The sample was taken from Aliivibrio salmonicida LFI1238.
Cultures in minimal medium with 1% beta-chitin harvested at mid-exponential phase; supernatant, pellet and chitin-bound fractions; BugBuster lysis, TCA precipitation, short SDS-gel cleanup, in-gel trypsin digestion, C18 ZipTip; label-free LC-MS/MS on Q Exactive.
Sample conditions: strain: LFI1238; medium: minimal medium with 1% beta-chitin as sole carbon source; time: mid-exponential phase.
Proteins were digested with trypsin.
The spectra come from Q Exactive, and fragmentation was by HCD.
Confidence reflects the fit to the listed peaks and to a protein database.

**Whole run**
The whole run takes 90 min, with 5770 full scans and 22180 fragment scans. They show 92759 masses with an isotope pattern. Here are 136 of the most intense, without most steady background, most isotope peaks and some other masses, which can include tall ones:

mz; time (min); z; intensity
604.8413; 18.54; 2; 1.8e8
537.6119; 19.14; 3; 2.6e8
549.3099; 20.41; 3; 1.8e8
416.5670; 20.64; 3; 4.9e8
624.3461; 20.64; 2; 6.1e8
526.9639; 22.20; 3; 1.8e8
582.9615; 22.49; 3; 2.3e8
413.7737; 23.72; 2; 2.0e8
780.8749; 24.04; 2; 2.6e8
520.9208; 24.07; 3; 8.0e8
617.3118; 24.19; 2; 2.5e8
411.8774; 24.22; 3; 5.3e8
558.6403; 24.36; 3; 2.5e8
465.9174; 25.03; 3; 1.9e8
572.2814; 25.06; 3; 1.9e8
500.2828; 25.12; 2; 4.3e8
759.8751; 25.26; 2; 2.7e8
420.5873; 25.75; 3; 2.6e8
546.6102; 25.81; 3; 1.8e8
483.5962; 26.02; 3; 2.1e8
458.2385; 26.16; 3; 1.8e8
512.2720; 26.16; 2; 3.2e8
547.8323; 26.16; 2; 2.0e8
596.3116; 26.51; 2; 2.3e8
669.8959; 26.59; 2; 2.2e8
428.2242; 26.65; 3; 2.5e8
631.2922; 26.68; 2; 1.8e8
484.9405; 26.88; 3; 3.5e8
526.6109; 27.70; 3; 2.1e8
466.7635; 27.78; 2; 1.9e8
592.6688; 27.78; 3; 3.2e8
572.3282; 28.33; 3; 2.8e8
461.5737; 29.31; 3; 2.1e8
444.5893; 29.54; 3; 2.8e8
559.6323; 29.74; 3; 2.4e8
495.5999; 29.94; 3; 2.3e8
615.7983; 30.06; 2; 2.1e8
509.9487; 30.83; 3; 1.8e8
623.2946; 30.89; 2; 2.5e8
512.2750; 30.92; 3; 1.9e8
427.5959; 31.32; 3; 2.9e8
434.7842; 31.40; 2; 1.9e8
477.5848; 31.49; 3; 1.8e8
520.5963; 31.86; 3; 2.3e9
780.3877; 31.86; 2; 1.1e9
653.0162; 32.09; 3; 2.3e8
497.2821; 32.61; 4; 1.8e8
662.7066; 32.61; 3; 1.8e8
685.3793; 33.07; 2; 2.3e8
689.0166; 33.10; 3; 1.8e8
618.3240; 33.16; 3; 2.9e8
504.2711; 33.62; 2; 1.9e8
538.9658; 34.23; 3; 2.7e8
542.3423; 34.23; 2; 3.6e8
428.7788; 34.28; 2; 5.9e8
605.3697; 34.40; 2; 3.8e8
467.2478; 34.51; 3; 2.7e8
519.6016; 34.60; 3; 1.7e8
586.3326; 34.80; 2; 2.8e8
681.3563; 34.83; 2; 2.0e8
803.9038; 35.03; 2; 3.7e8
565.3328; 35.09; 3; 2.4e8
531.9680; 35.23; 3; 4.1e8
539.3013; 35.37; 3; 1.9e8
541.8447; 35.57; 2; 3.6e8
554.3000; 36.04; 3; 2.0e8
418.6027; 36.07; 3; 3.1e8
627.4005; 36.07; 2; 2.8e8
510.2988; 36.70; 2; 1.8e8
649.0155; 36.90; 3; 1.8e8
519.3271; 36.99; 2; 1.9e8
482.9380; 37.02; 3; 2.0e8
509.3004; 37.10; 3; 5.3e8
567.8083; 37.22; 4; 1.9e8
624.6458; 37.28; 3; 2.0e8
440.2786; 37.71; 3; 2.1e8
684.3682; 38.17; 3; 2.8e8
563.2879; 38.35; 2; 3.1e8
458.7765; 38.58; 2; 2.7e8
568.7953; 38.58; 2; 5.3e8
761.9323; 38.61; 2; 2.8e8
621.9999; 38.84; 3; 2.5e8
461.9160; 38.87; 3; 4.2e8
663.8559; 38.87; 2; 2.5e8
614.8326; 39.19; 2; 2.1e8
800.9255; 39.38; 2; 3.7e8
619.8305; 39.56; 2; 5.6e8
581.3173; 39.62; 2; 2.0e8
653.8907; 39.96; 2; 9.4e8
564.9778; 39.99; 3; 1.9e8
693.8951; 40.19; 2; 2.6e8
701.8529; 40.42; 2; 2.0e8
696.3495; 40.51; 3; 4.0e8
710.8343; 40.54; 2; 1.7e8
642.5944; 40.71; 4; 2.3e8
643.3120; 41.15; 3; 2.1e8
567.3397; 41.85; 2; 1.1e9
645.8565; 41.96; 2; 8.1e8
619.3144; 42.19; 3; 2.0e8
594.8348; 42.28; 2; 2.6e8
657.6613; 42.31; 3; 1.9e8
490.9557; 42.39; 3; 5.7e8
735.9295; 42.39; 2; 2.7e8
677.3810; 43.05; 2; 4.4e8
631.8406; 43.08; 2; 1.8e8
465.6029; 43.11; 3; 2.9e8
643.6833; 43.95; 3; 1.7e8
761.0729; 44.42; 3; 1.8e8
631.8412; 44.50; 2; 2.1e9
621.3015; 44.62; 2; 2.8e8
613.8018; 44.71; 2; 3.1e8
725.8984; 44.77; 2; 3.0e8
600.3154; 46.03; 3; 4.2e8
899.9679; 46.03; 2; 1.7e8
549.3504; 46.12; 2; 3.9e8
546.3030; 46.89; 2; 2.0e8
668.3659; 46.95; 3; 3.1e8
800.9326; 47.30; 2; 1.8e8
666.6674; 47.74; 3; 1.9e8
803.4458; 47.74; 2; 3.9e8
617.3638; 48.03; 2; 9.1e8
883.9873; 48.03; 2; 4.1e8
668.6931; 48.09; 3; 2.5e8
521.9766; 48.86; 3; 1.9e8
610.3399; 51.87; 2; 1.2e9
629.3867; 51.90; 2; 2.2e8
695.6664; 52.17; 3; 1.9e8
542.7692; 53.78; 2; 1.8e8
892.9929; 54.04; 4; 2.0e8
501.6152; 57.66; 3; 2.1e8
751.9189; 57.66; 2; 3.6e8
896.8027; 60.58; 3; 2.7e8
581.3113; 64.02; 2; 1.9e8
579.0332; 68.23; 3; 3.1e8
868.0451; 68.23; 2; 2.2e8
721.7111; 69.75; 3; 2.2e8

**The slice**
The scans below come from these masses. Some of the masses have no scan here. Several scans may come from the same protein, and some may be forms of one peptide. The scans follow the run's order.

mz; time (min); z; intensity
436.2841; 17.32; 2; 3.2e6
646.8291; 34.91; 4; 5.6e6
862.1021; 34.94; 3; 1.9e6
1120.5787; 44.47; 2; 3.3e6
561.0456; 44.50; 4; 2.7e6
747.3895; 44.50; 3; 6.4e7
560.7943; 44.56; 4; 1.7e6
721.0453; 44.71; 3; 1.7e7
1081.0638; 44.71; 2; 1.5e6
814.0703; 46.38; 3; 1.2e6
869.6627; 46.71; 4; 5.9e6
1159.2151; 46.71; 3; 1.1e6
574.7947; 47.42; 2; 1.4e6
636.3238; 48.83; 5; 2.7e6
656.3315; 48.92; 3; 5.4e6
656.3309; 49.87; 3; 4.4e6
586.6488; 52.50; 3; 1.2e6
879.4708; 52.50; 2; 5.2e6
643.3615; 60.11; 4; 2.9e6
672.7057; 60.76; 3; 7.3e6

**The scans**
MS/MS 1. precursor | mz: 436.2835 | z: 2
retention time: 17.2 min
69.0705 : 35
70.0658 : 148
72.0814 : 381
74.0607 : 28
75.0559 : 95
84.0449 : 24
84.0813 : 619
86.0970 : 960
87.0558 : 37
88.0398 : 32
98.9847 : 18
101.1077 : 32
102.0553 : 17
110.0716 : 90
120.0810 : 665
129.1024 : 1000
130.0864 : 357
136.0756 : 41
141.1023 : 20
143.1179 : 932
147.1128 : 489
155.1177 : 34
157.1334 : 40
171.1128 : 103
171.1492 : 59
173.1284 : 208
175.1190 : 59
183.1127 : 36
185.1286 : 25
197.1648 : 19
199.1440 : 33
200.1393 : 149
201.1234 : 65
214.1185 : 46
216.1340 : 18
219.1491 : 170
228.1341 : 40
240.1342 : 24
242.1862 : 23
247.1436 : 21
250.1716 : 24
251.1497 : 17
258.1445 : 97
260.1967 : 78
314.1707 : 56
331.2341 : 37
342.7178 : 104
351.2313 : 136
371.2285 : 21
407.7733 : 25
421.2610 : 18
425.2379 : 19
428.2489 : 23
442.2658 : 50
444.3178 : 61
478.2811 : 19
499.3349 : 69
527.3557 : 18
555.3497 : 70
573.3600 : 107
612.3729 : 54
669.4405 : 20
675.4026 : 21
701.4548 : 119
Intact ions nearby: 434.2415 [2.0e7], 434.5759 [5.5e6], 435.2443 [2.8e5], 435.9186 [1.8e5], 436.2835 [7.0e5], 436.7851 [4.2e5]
Sequence: GIKELAIK, probability 0.99
Annotated peaks: 84.0449 is imm(E-18), 84.0813 is imm(K-17), 86.0970 is imm(L/I), 101.1077 is imm(K), 102.0553 is imm(E), 129.1024 is y1-18, 130.0864 is y1-17, 143.1179 is a2, 147.1128 is y1, 157.1334 is int(LA-28), 171.1128 is b2, 185.1286 is int(LA), 240.1342 is int(KE-18), 242.1862 is y2-18, 258.1445 is int(KE), 260.1967 is y2, 314.1707 is int(ELA), 331.2341 is y3, 342.7178 is y6-17^2, 351.2313 is y6^2, 371.2285 is int(IKE), 407.7733 is y7^2, 428.2489 is b4, 442.2658 is int(KELA), 444.3178 is y4, 555.3497 is y5-18, 573.3600 is y5, 612.3729 is b6, 701.4548 is y6

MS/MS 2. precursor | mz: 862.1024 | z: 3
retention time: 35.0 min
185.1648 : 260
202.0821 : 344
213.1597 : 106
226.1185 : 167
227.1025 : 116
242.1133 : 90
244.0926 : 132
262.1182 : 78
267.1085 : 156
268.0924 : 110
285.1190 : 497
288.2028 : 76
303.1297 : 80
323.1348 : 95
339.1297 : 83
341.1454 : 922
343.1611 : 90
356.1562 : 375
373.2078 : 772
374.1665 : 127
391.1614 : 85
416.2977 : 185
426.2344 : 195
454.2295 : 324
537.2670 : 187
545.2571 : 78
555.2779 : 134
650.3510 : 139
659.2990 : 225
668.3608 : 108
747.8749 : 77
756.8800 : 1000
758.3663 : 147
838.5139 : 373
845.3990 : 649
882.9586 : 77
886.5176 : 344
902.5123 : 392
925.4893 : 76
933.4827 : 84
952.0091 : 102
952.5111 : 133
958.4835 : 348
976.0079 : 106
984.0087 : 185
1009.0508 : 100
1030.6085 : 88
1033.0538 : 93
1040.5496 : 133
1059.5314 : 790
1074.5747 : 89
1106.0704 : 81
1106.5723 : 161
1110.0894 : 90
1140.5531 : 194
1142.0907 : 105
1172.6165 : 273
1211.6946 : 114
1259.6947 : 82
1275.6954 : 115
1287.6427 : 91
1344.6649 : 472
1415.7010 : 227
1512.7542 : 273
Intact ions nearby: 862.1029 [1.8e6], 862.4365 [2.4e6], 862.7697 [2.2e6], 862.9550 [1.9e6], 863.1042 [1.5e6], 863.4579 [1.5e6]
Sequence: NSTAMLTTFNEVNMKPIM[Oxidation]ELRK, probability 0.95
Annotated peaks: 202.0821 is b2, 285.1190 is b3-18, 303.1297 is b3, 356.1562 is b4-18, 374.1665 is b4, 416.2977 is y3, 838.5139 is y7-64, 882.9586 is y14^2, 902.5123 is y7, 933.4827 is y15^2, 952.0091 is y16-64^2, 952.5111 is y16-64^2 iso1, 984.0087 is y16^2, 1030.6085 is y8, 1040.5496 is y17^2, 1106.0704 is y18^2, 1106.5723 is y18^2 iso1, 1211.6946 is y10-64, 1275.6954 is y10

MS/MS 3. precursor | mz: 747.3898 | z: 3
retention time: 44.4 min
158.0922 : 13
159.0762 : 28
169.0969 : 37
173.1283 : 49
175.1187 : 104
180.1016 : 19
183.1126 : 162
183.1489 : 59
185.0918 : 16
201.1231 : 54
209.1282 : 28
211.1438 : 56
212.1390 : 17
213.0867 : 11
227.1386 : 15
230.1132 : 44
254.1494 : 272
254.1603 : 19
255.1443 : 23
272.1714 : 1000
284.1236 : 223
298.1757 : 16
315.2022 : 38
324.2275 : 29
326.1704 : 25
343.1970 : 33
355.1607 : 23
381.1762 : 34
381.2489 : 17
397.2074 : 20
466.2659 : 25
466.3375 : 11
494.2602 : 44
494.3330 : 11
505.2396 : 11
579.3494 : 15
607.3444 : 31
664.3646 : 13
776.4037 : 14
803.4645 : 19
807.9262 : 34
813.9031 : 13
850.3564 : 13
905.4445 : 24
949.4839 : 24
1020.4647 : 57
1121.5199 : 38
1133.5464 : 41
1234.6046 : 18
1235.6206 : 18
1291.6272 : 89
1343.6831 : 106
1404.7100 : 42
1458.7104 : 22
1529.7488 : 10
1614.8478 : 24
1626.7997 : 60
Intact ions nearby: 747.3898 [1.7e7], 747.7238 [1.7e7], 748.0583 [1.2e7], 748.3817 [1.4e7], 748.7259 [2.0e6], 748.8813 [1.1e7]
Sequence: ISAAPADPILGLTDEFKNDPR, probability 0.99
Annotated peaks: 158.0922 is y1-17, 159.0762 is int(SA), 169.0969 is int(AP), 173.1283 is a2, 175.1187 is y1, 183.1126 is b2-18, 183.1489 is int(PI-28), 185.0918 is int(DP-28), 201.1231 is b2, 211.1438 is int(PI), 213.0867 is int(DP), 230.1132 is int(SAA), 254.1494 is b3-18, 254.1603 is y2-18, 255.1443 is y2-17, 272.1714 is y2, 284.1236 is int(PAD), 315.2022 is a4, 324.2275 is int(PIL), 326.1704 is int(DPI), 343.1970 is b4, 355.1607 is int(APAD), 381.1762 is int(PADP), 381.2489 is int(PILG), 397.2074 is int(ADPI), 494.2602 is int(PADPI), 494.3330 is int(PILGL), 505.2396 is int(FKND), 607.3444 is int(PADPIL), 776.4037 is y6, 807.9262 is y14^2, 905.4445 is y7, 949.4839 is y17^2, 1020.4647 is y8, 1121.5199 is y9, 1234.6046 is y10, 1291.6272 is y11, 1404.7100 is y12, 1614.8478 is y14

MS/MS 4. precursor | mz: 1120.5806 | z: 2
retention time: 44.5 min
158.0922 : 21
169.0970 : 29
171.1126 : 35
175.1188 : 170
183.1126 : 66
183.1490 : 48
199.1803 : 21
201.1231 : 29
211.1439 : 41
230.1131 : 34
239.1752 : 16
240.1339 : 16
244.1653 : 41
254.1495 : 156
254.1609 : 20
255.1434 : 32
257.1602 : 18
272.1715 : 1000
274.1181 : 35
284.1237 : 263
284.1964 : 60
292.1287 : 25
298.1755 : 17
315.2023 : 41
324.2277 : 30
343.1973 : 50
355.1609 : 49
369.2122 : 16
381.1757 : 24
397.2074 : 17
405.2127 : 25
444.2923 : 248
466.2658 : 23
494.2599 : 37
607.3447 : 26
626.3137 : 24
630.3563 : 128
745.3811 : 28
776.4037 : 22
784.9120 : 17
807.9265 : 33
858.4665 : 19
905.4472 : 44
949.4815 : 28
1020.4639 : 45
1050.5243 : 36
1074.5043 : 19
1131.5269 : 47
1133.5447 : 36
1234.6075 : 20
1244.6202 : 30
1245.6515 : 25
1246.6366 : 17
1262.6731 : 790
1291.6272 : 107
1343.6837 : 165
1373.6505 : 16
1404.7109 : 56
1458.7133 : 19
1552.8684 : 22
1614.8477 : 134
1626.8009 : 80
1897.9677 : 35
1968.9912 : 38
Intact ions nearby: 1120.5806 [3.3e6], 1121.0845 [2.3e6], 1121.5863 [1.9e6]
Same neutral mass as scan 3, in a different charge state and at about the same time. The peaks in common include that scan's y6, y7, y10, y11, y12, y14, y14^2 and y17^2.
Sequence: ISAAPADPILGLTDEFKNDPR, probability 0.99
Annotated peaks: 158.0922 is y1-17, 169.0970 is int(AP), 171.1126 is int(LG), 175.1188 is y1, 183.1126 is b2-18, 183.1490 is int(PI-28), 201.1231 is b2, 211.1439 is int(PI), 230.1131 is int(SAA), 240.1339 is int(AAP), 244.1653 is a3, 254.1495 is b3-18, 254.1609 is y2-18, 255.1434 is y2-17, 272.1715 is y2, 284.1237 is int(PAD), 284.1964 is int(ILG), 315.2023 is a4, 324.2277 is int(PIL), 343.1973 is b4, 355.1609 is int(APAD), 381.1757 is int(PADP), 397.2074 is int(ADPI), 405.2127 is int(EFK), 494.2599 is int(PADPI), 607.3447 is int(PADPIL), 626.3137 is b7, 776.4037 is y6, 807.9265 is y14^2, 905.4472 is y7, 949.4815 is y17^2, 1234.6075 is y10, 1291.6272 is y11, 1404.7109 is y12, 1614.8477 is y14, 1897.9677 is y17, 1968.9912 is b19

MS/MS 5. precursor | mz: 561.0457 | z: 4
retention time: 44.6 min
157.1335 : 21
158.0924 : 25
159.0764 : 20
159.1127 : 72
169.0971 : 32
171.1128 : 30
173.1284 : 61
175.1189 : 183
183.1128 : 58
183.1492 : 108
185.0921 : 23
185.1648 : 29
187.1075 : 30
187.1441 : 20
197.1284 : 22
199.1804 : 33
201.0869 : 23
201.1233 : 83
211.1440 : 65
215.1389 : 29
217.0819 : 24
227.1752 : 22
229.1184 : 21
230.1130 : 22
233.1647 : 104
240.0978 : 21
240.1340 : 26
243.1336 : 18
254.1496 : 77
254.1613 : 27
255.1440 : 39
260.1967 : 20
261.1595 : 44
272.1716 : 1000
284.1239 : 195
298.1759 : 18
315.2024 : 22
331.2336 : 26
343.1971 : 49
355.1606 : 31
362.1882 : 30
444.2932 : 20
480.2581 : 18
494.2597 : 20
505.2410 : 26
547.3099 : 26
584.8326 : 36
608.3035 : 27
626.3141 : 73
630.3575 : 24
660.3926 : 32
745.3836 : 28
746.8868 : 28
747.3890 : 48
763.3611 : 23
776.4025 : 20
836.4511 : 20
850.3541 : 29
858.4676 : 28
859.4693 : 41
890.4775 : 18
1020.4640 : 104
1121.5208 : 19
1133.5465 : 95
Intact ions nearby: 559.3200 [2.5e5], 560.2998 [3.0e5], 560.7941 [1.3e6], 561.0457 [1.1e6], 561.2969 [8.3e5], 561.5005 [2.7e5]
Sequence: ISAAPADPILGLTDEFKNDPR via the M+1 peak, probability 0.90
Annotated peaks: 158.0924 is y1-17, 159.0764 is int(SA), 169.0971 is int(AP), 171.1128 is int(LG), 173.1284 is a2, 175.1189 is y1, 183.1128 is b2-18, 183.1492 is int(PI-28), 187.1441 is int(LT-28), 197.1284 is int(LT-18), 199.1804 is int(IL-28), 201.1233 is b2, 211.1440 is int(PI), 215.1389 is int(LT), 217.0819 is int(TD), 227.1752 is int(IL), 230.1130 is int(SAA), 240.1340 is int(AAP), 254.1496 is b3-18, 254.1613 is y2-18, 255.1440 is y2-17, 272.1716 is y2, 284.1239 is int(PAD), 315.2024 is a4, 343.1971 is b4, 355.1606 is int(APAD), 494.2597 is int(PADPI), 505.2410 is int(FKND), 608.3035 is b7-18, 626.3141 is b7, 747.3890 is precursor^3, 776.4025 is y6, 836.4511 is b9, 1121.5208 is y9

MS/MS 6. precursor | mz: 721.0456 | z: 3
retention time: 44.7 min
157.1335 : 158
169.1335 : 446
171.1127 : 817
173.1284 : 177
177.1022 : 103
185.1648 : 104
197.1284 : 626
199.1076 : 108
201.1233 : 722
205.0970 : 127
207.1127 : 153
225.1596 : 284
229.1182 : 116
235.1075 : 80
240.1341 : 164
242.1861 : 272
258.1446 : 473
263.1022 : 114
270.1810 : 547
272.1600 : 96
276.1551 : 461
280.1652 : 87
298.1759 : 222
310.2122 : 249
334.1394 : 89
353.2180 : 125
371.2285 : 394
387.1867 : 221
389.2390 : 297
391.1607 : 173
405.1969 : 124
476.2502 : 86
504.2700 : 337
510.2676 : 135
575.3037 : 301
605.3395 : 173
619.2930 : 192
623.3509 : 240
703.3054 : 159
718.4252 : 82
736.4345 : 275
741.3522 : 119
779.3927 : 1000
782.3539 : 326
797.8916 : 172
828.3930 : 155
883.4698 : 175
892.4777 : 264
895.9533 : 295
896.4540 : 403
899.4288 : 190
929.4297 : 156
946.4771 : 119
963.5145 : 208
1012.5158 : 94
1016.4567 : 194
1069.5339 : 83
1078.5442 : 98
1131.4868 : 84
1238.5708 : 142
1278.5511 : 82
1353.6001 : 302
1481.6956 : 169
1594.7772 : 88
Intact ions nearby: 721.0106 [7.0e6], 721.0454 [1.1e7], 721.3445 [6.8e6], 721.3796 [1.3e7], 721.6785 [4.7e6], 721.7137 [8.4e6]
Sequence: GLVTPVLKDC[Carbamidomethyl]DALGFADIEK, probability 0.99
Annotated peaks: 169.1335 is int(PV-28), 171.1127 is b2, 173.1284 is int(VT-28), 177.1022 is int(GF-28), 197.1284 is int(PV), 199.1076 is int(TP), 201.1233 is int(VT), 205.0970 is int(GF), 229.1182 is int(DI), 242.1861 is a3, 258.1446 is y2-18, 270.1810 is b3, 276.1551 is y2, 280.1652 is int(VTP-18), 298.1759 is int(VTP), 310.2122 is int(PVL), 334.1394 is int(FAD), 353.2180 is b4-18, 371.2285 is b4, 389.2390 is y3, 391.1607 is int(GFAD), 504.2700 is y4, 575.3037 is y5, 741.3522 is y13^2, 779.3927 is y7, 797.8916 is y14^2, 892.4777 is y8, 895.9533 is y16^2, 896.4540 is y16^2 iso1, 946.4771 is y17^2, 963.5145 is y9, 1078.5442 is y10, 1238.5708 is y11, 1353.6001 is y12, 1481.6956 is y13, 1594.7772 is y14
Apparently also in the isolation window: ALSHTLLM[Oxidation]FDSFYDVEEK [z=3] - 272.1600 is b3, 405.1969 is y3, 510.2676 is b5, 619.2930 is y5, 623.3509 is b6, 736.4345 is b7, 782.3539 is y6, 883.4698 is b8, 929.4297 is y7, 1016.4567 is y8, 1131.4868 is y9, 1278.5511 is y10

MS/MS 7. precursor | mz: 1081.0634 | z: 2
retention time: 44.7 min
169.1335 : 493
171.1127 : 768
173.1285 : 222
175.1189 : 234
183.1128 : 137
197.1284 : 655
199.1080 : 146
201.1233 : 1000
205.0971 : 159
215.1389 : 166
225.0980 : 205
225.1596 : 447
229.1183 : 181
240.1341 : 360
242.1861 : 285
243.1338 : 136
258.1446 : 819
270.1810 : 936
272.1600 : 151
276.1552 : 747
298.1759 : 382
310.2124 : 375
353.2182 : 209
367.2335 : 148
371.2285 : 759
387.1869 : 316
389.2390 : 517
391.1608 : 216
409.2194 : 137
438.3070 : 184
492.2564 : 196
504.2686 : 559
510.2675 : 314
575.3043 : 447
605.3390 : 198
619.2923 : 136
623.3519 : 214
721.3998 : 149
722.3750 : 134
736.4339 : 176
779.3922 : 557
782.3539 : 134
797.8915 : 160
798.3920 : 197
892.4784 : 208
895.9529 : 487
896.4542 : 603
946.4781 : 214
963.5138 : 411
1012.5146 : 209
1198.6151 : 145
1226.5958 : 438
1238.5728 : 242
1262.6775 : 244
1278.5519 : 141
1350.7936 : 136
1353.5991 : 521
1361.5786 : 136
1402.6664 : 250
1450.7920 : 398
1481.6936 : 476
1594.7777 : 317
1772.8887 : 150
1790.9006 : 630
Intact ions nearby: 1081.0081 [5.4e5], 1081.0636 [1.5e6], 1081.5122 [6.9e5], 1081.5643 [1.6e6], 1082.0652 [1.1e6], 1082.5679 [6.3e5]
Same neutral mass as scan 6, at another charge and at about the same time. Shared peaks include scan 6's y9, y11, y12, y13, y14, y14^2, y16^2 and y17^2.
Sequence: GLVTPVLKDC[Carbamidomethyl]DALGFADIEK, probability 0.99
Annotated peaks: 169.1335 is int(PV-28), 171.1127 is b2, 173.1285 is int(VT-28), 183.1128 is int(VT-18), 197.1284 is int(PV), 199.1080 is int(TP), 201.1233 is int(VT), 205.0971 is int(GF), 215.1389 is int(IE-28), 229.1183 is int(DI), 242.1861 is a3, 243.1338 is int(IE), 258.1446 is y2-18, 270.1810 is b3, 276.1552 is y2, 298.1759 is int(VTP), 310.2124 is int(PVL), 353.2182 is b4-18, 371.2285 is b4, 389.2390 is y3, 391.1608 is int(GFAD), 438.3070 is int(PVLK), 504.2686 is y4, 575.3043 is y5, 722.3750 is y6, 779.3922 is y7, 797.8915 is y14^2, 798.3920 is y14^2 iso1, 892.4784 is y8, 895.9529 is y16^2, 896.4542 is y16^2 iso1, 946.4781 is y17^2, 963.5138 is y9, 1198.6151 is b11, 1238.5728 is y11, 1353.5991 is y12, 1481.6936 is y13, 1594.7777 is y14, 1772.8887 is b17, 1790.9006 is y16
Apparently also in the isolation window: ALSHTLLM[Oxidation]FDSFYDVEEK [z=2] - 272.1600 is b3, 409.2194 is b4, 510.2675 is b5, 619.2923 is y5, 623.3519 is b6, 736.4339 is b7, 782.3539 is y6, 1278.5519 is y10

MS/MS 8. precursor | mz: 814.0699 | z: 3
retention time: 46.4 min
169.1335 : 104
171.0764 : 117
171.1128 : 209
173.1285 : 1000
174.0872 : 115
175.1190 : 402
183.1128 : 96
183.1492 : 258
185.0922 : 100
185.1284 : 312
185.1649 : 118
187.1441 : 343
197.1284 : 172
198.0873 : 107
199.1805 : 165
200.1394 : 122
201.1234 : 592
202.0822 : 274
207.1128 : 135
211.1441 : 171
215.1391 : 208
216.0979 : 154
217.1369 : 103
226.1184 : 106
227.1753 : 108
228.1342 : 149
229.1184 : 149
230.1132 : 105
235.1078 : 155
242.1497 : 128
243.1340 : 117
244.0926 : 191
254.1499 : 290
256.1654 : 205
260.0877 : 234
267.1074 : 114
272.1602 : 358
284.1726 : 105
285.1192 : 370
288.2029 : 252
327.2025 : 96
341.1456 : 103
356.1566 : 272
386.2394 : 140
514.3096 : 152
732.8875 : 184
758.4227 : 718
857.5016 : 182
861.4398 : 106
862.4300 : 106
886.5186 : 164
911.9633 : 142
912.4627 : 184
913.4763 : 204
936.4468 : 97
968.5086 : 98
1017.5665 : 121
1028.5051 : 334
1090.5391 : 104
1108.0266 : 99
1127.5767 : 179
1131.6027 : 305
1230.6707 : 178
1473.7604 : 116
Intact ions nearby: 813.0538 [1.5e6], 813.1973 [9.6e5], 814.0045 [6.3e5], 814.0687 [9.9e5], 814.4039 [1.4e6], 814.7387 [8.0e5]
Relative to scan 2, the neutral mass is about 144.10 Da lighter. Recurring here: that scan's b2. Moved by the same mass, divided by the ion's charge: that scan's y7 to 758.4227 (y6 here), y8 to 886.5186 (y7 here), y10 to 1131.6027 (y9 here), y15^2 to 861.4398 (y14^2 here), y16^2 to 911.9633 (y15^2 here).
Sequence: NSTAMLTTFNEVNMKPIMELR, probability 0.99
Annotated peaks: 174.0872 is a2, 175.1190 is y1, 202.0822 is b2, 285.1192 is b3-18, 288.2029 is y2, 356.1566 is b4-18, 758.4227 is y6, 861.4398 is y14^2, 886.5186 is y7, 911.9633 is y15^2, 912.4627 is y15^2 iso1, 968.5086 is y16^2, 1017.5665 is y8, 1131.6027 is y9, 1230.6707 is y10, 1473.7604 is y12

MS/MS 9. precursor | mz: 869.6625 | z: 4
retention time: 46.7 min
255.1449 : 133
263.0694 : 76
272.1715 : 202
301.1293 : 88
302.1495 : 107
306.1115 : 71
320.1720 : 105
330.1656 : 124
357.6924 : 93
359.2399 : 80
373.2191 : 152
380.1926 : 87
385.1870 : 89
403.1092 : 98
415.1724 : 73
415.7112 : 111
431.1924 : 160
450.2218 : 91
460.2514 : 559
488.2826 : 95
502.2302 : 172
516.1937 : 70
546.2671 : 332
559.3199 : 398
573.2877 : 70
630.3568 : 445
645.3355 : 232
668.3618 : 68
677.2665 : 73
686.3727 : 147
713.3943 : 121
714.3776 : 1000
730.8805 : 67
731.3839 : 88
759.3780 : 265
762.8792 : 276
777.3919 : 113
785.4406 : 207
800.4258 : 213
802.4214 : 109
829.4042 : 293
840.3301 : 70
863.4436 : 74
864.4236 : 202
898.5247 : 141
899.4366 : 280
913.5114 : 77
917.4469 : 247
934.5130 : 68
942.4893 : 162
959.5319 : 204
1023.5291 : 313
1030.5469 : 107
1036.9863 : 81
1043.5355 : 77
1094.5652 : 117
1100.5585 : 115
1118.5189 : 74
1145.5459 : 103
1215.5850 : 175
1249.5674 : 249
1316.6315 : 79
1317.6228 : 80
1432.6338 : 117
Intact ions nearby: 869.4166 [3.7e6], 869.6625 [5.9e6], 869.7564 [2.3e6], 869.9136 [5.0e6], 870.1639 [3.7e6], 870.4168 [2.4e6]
Sequence: RYPEVNASIDGDDIIYHNYFDISM[Oxidation]AVSTPR via the M+1 peak, probability 0.99
Annotated peaks: 255.1449 is y2-17, 272.1715 is y2, 301.1293 is int(YH), 306.1115 is int(SM[Oxidation]A), 320.1720 is b2, 373.2191 is y3, 380.1926 is b6^2, 403.1092 is int(DGDD), 415.1724 is int(YHN), 415.7112 is b7^2, 450.2218 is b8-18^2, 460.2514 is y4, 546.2671 is b4, 559.3199 is y5, 573.2877 is b10^2, 630.3568 is y6, 645.3355 is b5, 713.3943 is y7-64, 731.3839 is a6, 759.3780 is b6, 777.3919 is y7, 800.4258 is y8-64, 864.4236 is y8, 899.4366 is b8-18, 913.5114 is y9-64, 917.4469 is b8, 1036.9863 is b18^2, 1118.5189 is b19^2, 1249.5674 is b21^2, 1432.6338 is b13

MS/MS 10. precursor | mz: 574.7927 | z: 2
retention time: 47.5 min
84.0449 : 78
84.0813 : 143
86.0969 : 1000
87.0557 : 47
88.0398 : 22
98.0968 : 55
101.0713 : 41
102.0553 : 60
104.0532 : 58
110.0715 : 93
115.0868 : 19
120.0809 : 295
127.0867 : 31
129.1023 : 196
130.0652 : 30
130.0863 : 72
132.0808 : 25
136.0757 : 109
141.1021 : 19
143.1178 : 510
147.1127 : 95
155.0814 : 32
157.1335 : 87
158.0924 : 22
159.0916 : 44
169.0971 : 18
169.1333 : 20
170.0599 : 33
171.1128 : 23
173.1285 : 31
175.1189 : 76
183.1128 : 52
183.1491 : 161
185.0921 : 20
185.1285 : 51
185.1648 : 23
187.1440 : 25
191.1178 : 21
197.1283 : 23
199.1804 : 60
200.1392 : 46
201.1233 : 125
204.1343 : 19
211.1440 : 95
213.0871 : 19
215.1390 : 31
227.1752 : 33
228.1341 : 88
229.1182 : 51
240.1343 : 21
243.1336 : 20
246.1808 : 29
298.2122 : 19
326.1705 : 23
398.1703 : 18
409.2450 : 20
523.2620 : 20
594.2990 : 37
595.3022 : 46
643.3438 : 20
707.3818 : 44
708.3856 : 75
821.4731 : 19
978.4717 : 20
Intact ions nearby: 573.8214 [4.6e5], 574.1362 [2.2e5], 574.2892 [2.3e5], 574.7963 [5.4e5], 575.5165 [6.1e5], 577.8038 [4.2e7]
Sequence: [Carbamidomethyl]-LGFMSFYVK, probability 0.70; or something else, probability 0.30
Annotated peaks: 84.0813 is imm(K-17), 86.0969 is imm(L/I), 104.0532 is imm(M), 120.0809 is imm(F), 129.1023 is y1-18, 130.0863 is y1-17, 136.0757 is imm(Y), 143.1178 is a1, 147.1127 is y1, 171.1128 is b1, 200.1392 is a2, 228.1341 is b2, 246.1808 is y2, 398.1703 is int(SFY), 409.2450 is y3, 643.3438 is y5, 978.4717 is y8

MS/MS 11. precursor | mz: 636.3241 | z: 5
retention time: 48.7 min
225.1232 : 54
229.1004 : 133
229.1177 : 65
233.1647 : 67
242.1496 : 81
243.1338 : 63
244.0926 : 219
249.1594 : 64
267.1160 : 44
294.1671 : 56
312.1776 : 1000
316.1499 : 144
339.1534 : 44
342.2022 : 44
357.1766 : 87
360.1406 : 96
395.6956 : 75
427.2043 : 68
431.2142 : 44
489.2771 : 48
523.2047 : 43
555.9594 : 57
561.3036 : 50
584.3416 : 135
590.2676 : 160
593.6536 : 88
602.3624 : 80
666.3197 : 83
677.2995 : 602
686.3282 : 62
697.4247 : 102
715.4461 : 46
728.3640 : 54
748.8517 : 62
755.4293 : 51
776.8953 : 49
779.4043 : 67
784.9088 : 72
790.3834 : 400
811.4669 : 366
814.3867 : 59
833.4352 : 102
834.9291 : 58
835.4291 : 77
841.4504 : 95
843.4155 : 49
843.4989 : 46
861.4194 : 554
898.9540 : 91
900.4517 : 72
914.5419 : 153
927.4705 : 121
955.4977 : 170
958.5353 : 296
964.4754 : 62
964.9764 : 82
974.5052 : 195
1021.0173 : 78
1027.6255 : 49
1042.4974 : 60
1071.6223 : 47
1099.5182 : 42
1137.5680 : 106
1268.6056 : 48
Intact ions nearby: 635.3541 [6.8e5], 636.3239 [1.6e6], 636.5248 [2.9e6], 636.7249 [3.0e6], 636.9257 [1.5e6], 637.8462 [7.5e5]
Sequence: IQDRPM[Oxidation]AVN[Deamidated]GKVEILPMMYLALSYDHR, probability 0.98
Annotated peaks: 225.1232 is b2-17, 229.1004 is int(PM), 229.1177 is int(VE), 242.1496 is b2, 243.1338 is int(EI), 244.0926 is int(QD), 294.1671 is y2-18, 312.1776 is y2, 339.1534 is y5^2, 342.2022 is int(VEI), 357.1766 is b3, 360.1406 is int(PMM), 395.6956 is y6^2, 427.2043 is y3, 431.2142 is y7^2, 523.2047 is int(PMMY), 561.3036 is b15^3, 590.2676 is y4, 593.6536 is b16^3, 677.2995 is y5, 728.3640 is b13^2, 748.8517 is y12^2, 784.9088 is b14^2, 790.3834 is y6, 841.4504 is b15^2, 843.4155 is y7-18, 861.4194 is y7, 927.4705 is b8, 955.4977 is b17^2, 974.5052 is y8, 1021.0173 is b18^2, 1042.4974 is b9, 1099.5182 is b10, 1137.5680 is y9, 1268.6056 is y10

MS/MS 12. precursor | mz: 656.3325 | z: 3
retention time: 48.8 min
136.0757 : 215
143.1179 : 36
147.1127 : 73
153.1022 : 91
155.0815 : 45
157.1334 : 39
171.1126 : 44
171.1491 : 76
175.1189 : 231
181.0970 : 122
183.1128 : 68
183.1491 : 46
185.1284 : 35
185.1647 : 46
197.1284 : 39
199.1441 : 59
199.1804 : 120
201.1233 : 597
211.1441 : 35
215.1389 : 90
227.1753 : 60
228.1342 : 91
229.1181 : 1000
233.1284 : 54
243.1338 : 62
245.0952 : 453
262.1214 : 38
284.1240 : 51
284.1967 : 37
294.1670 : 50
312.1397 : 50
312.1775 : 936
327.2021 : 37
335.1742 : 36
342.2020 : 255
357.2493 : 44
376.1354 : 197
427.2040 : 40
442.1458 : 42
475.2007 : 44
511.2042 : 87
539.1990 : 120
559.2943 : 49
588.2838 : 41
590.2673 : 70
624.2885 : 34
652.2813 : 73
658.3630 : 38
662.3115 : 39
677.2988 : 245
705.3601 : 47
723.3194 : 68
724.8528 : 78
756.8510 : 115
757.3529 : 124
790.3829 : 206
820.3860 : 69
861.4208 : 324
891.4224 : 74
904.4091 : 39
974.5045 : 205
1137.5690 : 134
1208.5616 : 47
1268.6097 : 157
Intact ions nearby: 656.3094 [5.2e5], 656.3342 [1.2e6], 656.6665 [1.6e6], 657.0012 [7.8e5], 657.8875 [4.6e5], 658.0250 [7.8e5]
Against scan 11, the neutral mass is about 1210.61 Da lighter. Recurring here: scan 11's y3, y4, y5, y6, y7, y8, y9 and y10.
Sequence: VEILPM[Oxidation]MYLALSYDHR, probability 0.95
Annotated peaks: 136.0757 is imm(Y), 157.1334 is int(LA-28), 175.1189 is y1, 183.1491 is int(LP-28), 185.1284 is int(LA), 199.1804 is int(IL-28), 201.1233 is a2, 211.1441 is int(LP), 215.1389 is int(EI-28), 227.1753 is int(IL), 229.1181 is b2, 243.1338 is int(EI), 245.0952 is int(PM[Oxidation]), 294.1670 is y2-18, 312.1775 is y2, 342.2020 is b3, 376.1354 is int(PM[Oxidation]M), 427.2040 is y3, 442.1458 is int(M[Oxidation]MY), 539.1990 is int(PM[Oxidation]MY), 590.2673 is y4, 652.2813 is int(PM[Oxidation]MYL), 677.2988 is y5, 723.3194 is int(PM[Oxidation]MYLA), 724.8528 is y12-64^2, 756.8510 is y12^2, 757.3529 is y12^2 iso1, 790.3829 is y6, 861.4208 is y7, 974.5045 is y8, 1137.5690 is y9, 1268.6097 is y10
Apparently also in the isolation window: DSVGAVVMGPYADLQEGMK [z=3] - 147.1127 is y1, 335.1742 is y3, 705.3601 is y6, 820.3860 is y7, 891.4224 is y8, 1208.5616 is y11

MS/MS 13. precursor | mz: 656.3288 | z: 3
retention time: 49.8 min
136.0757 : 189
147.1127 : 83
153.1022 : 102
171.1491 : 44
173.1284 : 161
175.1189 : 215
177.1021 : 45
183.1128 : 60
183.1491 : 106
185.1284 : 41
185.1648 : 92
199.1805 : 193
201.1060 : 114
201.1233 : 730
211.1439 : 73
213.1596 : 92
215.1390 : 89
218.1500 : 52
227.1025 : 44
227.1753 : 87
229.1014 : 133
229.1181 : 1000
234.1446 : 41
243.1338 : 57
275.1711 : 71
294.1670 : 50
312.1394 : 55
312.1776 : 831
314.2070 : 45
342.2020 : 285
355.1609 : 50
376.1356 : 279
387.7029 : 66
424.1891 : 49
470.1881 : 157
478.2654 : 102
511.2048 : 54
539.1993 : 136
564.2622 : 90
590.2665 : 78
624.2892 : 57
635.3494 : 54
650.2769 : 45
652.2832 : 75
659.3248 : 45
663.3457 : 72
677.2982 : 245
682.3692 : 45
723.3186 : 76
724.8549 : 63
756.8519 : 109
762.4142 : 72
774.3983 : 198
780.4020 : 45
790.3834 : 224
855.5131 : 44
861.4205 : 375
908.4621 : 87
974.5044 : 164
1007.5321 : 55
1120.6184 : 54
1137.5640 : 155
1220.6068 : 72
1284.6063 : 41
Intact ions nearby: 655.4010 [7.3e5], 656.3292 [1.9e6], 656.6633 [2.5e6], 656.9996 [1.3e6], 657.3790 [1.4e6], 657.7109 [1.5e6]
The same precursor as scan 12. A modification may sit on another residue here, which would move the fragments between the two sites. The peaks in common include scan 12's y2, y4, y5, y6, y7, y8, y9 and y12^2.
Sequence: VEILPMM[Oxidation]YLALSYDHR, probability 0.85; or VEILPM[Oxidation]MYLALSYDHR, probability 0.15
Too few site-determining ions to place the modification firmly.
Annotated peaks (top candidate): 136.0757 is imm(Y), 175.1189 is y1, 183.1491 is int(LP-28), 185.1284 is int(LA), 199.1805 is int(IL-28), 201.1060 is int(PM-28), 201.1233 is a2, 211.1439 is int(LP), 215.1390 is int(EI-28), 227.1753 is int(IL), 229.1014 is int(PM), 229.1181 is b2, 243.1338 is int(EI), 294.1670 is y2-18, 312.1776 is y2, 314.2070 is a3, 342.2020 is b3, 376.1356 is int(PMM[Oxidation]), 424.1891 is int(M[Oxidation]YL), 539.1993 is int(PMM[Oxidation]Y), 590.2665 is y4, 652.2832 is int(PMM[Oxidation]YL), 677.2982 is y5, 723.3186 is int(PMM[Oxidation]YLA), 724.8549 is y12-64^2, 756.8519 is y12^2, 790.3834 is y6, 861.4205 is y7, 974.5044 is y8, 1137.5640 is y9, 1220.6068 is y10-64, 1284.6063 is y10

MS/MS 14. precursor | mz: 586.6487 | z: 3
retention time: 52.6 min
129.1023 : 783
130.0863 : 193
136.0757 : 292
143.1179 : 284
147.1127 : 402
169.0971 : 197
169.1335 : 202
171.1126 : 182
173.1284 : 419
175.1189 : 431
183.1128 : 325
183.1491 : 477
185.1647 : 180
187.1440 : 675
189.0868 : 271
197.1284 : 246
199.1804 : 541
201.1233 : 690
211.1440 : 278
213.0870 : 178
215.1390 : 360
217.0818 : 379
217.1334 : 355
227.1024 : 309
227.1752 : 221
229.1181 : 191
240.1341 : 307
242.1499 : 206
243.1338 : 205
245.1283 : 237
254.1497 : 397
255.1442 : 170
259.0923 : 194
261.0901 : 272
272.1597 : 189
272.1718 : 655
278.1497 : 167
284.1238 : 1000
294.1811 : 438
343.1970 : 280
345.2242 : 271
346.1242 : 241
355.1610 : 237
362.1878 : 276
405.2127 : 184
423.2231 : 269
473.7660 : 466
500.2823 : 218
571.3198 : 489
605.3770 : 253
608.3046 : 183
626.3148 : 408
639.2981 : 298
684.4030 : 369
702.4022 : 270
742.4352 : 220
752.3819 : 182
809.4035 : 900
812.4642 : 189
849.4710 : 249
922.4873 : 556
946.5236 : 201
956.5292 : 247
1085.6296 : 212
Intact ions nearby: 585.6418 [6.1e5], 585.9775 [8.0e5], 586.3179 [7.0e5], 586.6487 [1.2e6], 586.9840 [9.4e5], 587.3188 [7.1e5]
Against scan 4, this peptide measures about 482.22 Da lighter. Recurring here: scan 4's b2, b4 and b7. Moved by the same mass: scan 4's y6 to 294.1811 (y2 here), y7 to 423.2231 (y3 here), y10 to 752.3819 (y6 here), y11 to 809.4035 (y7 here), y12 to 922.4873 (y8 here).
Sequence: ISAAPADPILGLTDEFK, probability 0.99
Annotated peaks: 129.1023 is y1-18, 130.0863 is y1-17, 147.1127 is y1, 173.1284 is a2, 183.1128 is b2-18, 201.1233 is b2, 240.1341 is int(AAP), 254.1497 is b3-18, 272.1597 is b3, 284.1238 is int(PAD), 294.1811 is y2, 343.1970 is b4, 346.1242 is int(TDE), 355.1610 is int(APAD), 405.2127 is y3-18, 423.2231 is y3, 608.3046 is b7-18, 626.3148 is b7, 639.2981 is y5, 752.3819 is y6, 809.4035 is y7, 922.4873 is y8
Apparently also in the isolation window: GSLSEEELLEAVKDVHFIGLR [z=4] - 175.1189 is y1, 345.2242 is y3, 605.3770 is y5, 742.4352 is y6, 956.5292 is y8

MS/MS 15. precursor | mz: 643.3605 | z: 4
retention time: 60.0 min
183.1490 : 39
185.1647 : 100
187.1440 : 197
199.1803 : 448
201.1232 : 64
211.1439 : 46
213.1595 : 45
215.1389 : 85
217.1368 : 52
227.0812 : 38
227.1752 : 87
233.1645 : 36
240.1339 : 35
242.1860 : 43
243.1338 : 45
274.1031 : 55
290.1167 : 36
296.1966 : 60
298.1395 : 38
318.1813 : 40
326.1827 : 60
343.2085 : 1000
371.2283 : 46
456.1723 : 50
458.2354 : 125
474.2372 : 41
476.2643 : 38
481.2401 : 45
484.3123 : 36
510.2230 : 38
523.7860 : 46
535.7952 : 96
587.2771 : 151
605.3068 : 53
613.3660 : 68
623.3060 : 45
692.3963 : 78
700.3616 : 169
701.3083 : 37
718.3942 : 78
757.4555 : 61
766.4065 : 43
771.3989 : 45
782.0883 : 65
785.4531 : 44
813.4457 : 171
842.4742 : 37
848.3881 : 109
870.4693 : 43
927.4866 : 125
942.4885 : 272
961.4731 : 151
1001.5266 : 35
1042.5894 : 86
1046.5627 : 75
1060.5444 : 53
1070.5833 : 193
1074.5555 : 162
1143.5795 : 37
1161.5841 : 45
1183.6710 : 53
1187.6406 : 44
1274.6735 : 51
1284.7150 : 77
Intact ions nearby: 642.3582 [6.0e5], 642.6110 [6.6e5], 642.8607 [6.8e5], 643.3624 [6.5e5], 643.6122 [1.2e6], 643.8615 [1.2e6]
Sequence: LIDGRESVGFLVTIKELLEDPAR, probability 0.99
Annotated peaks: 185.1647 is int(LV-28), 187.1440 is int(TI-28), 199.1803 is a2, 201.1232 is int(VT), 213.1595 is int(LV), 215.1389 is int(TI), 227.1752 is b2, 242.1860 is int(IK), 243.1338 is int(EL), 318.1813 is int(GFL), 326.1827 is y3-17, 343.2085 is y3, 371.2283 is int(IKE), 458.2354 is y4, 484.3123 is int(IKEL), 535.7952 is y9^2, 587.2771 is y5, 692.3963 is y12^2, 700.3616 is y6, 771.3989 is b7, 782.0883 is y21^3, 813.4457 is y7, 842.4742 is y15-17^2, 870.4693 is b8, 927.4866 is b9, 942.4885 is y8, 1046.5627 is a10, 1070.5833 is y9, 1074.5555 is b10, 1183.6710 is y10, 1187.6406 is b11, 1284.7150 is y11

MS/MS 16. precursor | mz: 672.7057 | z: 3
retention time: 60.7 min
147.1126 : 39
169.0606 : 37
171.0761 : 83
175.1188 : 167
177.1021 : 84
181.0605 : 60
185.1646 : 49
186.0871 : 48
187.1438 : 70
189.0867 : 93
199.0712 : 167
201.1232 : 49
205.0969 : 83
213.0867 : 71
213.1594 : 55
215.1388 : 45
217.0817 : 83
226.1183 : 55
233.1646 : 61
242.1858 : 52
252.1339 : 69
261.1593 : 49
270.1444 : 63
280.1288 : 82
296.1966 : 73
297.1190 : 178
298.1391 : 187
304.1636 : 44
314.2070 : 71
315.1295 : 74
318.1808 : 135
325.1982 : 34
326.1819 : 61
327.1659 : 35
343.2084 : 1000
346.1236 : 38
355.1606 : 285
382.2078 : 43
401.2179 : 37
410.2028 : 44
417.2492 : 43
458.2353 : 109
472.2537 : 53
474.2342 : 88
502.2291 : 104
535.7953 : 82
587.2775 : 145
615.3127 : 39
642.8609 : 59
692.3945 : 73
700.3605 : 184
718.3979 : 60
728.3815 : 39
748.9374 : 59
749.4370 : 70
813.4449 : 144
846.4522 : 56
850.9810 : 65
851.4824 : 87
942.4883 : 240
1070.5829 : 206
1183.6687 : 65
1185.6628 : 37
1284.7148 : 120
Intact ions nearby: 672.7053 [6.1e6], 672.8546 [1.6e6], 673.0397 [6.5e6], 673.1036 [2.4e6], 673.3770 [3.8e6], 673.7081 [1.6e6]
Against scan 15, the neutral mass is about 554.32 Da lighter. Recurring here: scan 15's y6, y7, y8, y9, y9^2, y10, y11 and y12^2. Moved by the same mass: that scan's b7 to 217.0817 (b2 here).
Sequence: ESVGFLVTIKELLEDPAR, probability 0.99
Annotated peaks: 175.1188 is y1, 177.1021 is int(GF-28), 185.1646 is int(LV-28), 187.1438 is int(TI-28), 189.0867 is a2, 199.0712 is b2-18, 201.1232 is int(VT), 205.0969 is int(GF), 213.0867 is int(DP), 213.1594 is int(LV), 215.1388 is int(TI), 217.0817 is b2, 233.1646 is int(FL-28), 242.1858 is int(IK), 261.1593 is int(FL), 296.1966 is int(LVT-18), 298.1391 is b3-18, 304.1636 is int(VGF), 314.2070 is int(LVT), 318.1808 is int(GFL), 325.1982 is y3-18, 326.1819 is y3-17, 343.2084 is y3, 355.1606 is b4-18, 417.2492 is int(VGFL), 458.2353 is y4, 502.2291 is b5-18, 535.7953 is y9^2, 587.2775 is y5, 615.3127 is b6-18, 642.8609 is y11^2, 692.3945 is y12^2, 700.3605 is y6, 748.9374 is y13^2, 749.4370 is y13^2 iso1, 813.4449 is y7, 850.9810 is y15^2, 851.4824 is y15^2 iso1, 942.4883 is y8, 1070.5829 is y9, 1183.6687 is y10, 1284.7148 is y11

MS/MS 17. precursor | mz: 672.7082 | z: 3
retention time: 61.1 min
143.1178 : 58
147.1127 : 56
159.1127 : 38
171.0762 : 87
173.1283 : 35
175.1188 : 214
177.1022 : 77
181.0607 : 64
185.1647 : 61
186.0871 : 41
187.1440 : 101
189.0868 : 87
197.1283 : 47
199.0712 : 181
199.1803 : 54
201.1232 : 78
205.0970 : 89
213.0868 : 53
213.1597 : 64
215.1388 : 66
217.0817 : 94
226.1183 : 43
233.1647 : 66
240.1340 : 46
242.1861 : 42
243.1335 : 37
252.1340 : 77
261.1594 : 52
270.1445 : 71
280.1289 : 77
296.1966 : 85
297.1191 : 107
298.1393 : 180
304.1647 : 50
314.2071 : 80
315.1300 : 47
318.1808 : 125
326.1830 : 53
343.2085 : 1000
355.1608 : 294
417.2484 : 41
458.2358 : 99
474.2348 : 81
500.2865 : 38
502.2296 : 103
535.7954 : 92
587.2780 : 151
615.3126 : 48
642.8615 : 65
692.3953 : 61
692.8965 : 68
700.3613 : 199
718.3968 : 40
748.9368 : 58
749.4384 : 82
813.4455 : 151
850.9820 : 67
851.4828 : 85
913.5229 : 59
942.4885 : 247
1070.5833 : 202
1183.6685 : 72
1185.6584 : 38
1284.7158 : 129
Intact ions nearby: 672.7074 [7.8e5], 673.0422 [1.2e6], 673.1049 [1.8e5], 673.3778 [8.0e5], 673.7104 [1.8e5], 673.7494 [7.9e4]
The same precursor as scan 16 and at about the same time. Shared peaks include scan 16's y9, y9^2, y10, y11, y11^2, y12^2, y13^2 and y15^2.
Sequence: ESVGFLVTIKELLEDPAR, probability 0.99
Annotated peaks: 173.1283 is int(VT-28), 175.1188 is y1, 177.1022 is int(GF-28), 185.1647 is int(LV-28), 187.1440 is int(TI-28), 189.0868 is a2, 197.1283 is int(TI-18), 199.0712 is b2-18, 201.1232 is int(VT), 205.0970 is int(GF), 213.0868 is int(DP), 213.1597 is int(LV), 215.1388 is int(TI), 217.0817 is b2, 233.1647 is int(FL-28), 242.1861 is int(IK), 243.1335 is int(EL), 261.1594 is int(FL), 296.1966 is int(LVT-18), 298.1393 is b3-18, 304.1647 is int(VGF), 314.2071 is int(LVT), 318.1808 is int(GFL), 326.1830 is y3-17, 343.2085 is y3, 355.1608 is b4-18, 417.2484 is int(VGFL), 458.2358 is y4, 502.2296 is b5-18, 535.7954 is y9^2, 587.2780 is y5, 615.3126 is b6-18, 642.8615 is y11^2, 692.3953 is y12^2, 692.8965 is y12^2 iso1, 700.3613 is y6, 748.9368 is y13^2, 749.4384 is y13^2 iso1, 813.4455 is y7, 850.9820 is y15^2, 851.4828 is y15^2 iso1, 942.4885 is y8, 1070.5833 is y9, 1183.6685 is y10, 1185.6584 is b11-18, 1284.7158 is y11

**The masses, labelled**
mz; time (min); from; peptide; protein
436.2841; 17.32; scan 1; GIKELAIK; sucB
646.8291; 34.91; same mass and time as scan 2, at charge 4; NSTAMLTTFNEVNMKPIM[Oxidation]ELRK; sucB
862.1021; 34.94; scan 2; NSTAMLTTFNEVNMKPIM[Oxidation]ELRK; sucB
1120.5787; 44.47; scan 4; ISAAPADPILGLTDEFKNDPR; aspC
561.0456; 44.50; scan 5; ISAAPADPILGLTDEFKNDPR via the M+1 peak; aspC
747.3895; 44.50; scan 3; ISAAPADPILGLTDEFKNDPR; aspC
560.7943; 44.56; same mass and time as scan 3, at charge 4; ISAAPADPILGLTDEFKNDPR; aspC
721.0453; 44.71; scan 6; GLVTPVLKDC[Carbamidomethyl]DALGFADIEK; sucB
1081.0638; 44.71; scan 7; GLVTPVLKDC[Carbamidomethyl]DALGFADIEK; sucB
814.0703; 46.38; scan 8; NSTAMLTTFNEVNMKPIMELR; sucB
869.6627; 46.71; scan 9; RYPEVNASIDGDDIIYHNYFDISM[Oxidation]AVSTPR via the M+1 peak; sucB
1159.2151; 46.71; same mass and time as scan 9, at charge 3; RYPEVNASIDGDDIIYHNYFDISM[Oxidation]AVSTPR via the M+1 peak; sucB
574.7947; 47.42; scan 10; [Carbamidomethyl]-LGFMSFYVK (uncertain); sucB, if the peptide is right
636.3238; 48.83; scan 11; IQDRPM[Oxidation]AVN[Deamidated]GKVEILPMMYLALSYDHR; sucB
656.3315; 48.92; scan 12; VEILPM[Oxidation]MYLALSYDHR; sucB
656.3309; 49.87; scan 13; VEILPMM[Oxidation]YLALSYDHR (site uncertain); sucB
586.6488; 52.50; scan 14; ISAAPADPILGLTDEFK; aspC
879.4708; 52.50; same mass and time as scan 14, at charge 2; ISAAPADPILGLTDEFK; aspC
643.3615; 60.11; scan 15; LIDGRESVGFLVTIKELLEDPAR; sucB
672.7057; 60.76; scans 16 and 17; ESVGFLVTIKELLEDPAR; sucB

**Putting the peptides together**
- Scans 1, 2, 6, 7, 8, 9, 11, 12, 13, 15, 16 and 17: 9 peptides of Dihydrolipoyllysine-residue succinyltransferase component of 2-oxoglutarate dehydrogenase complex (sucB, B6EHV5). These scans cover residues 195-216, 246-303 and 349-398 of its 403 residues. Scan 10 may belong here too.
- Scans 3, 4, 5 and 14: 2 peptides of Aminotransferase (aspC, B6EMI6). These scans cover residues 8-28 of its 399 residues.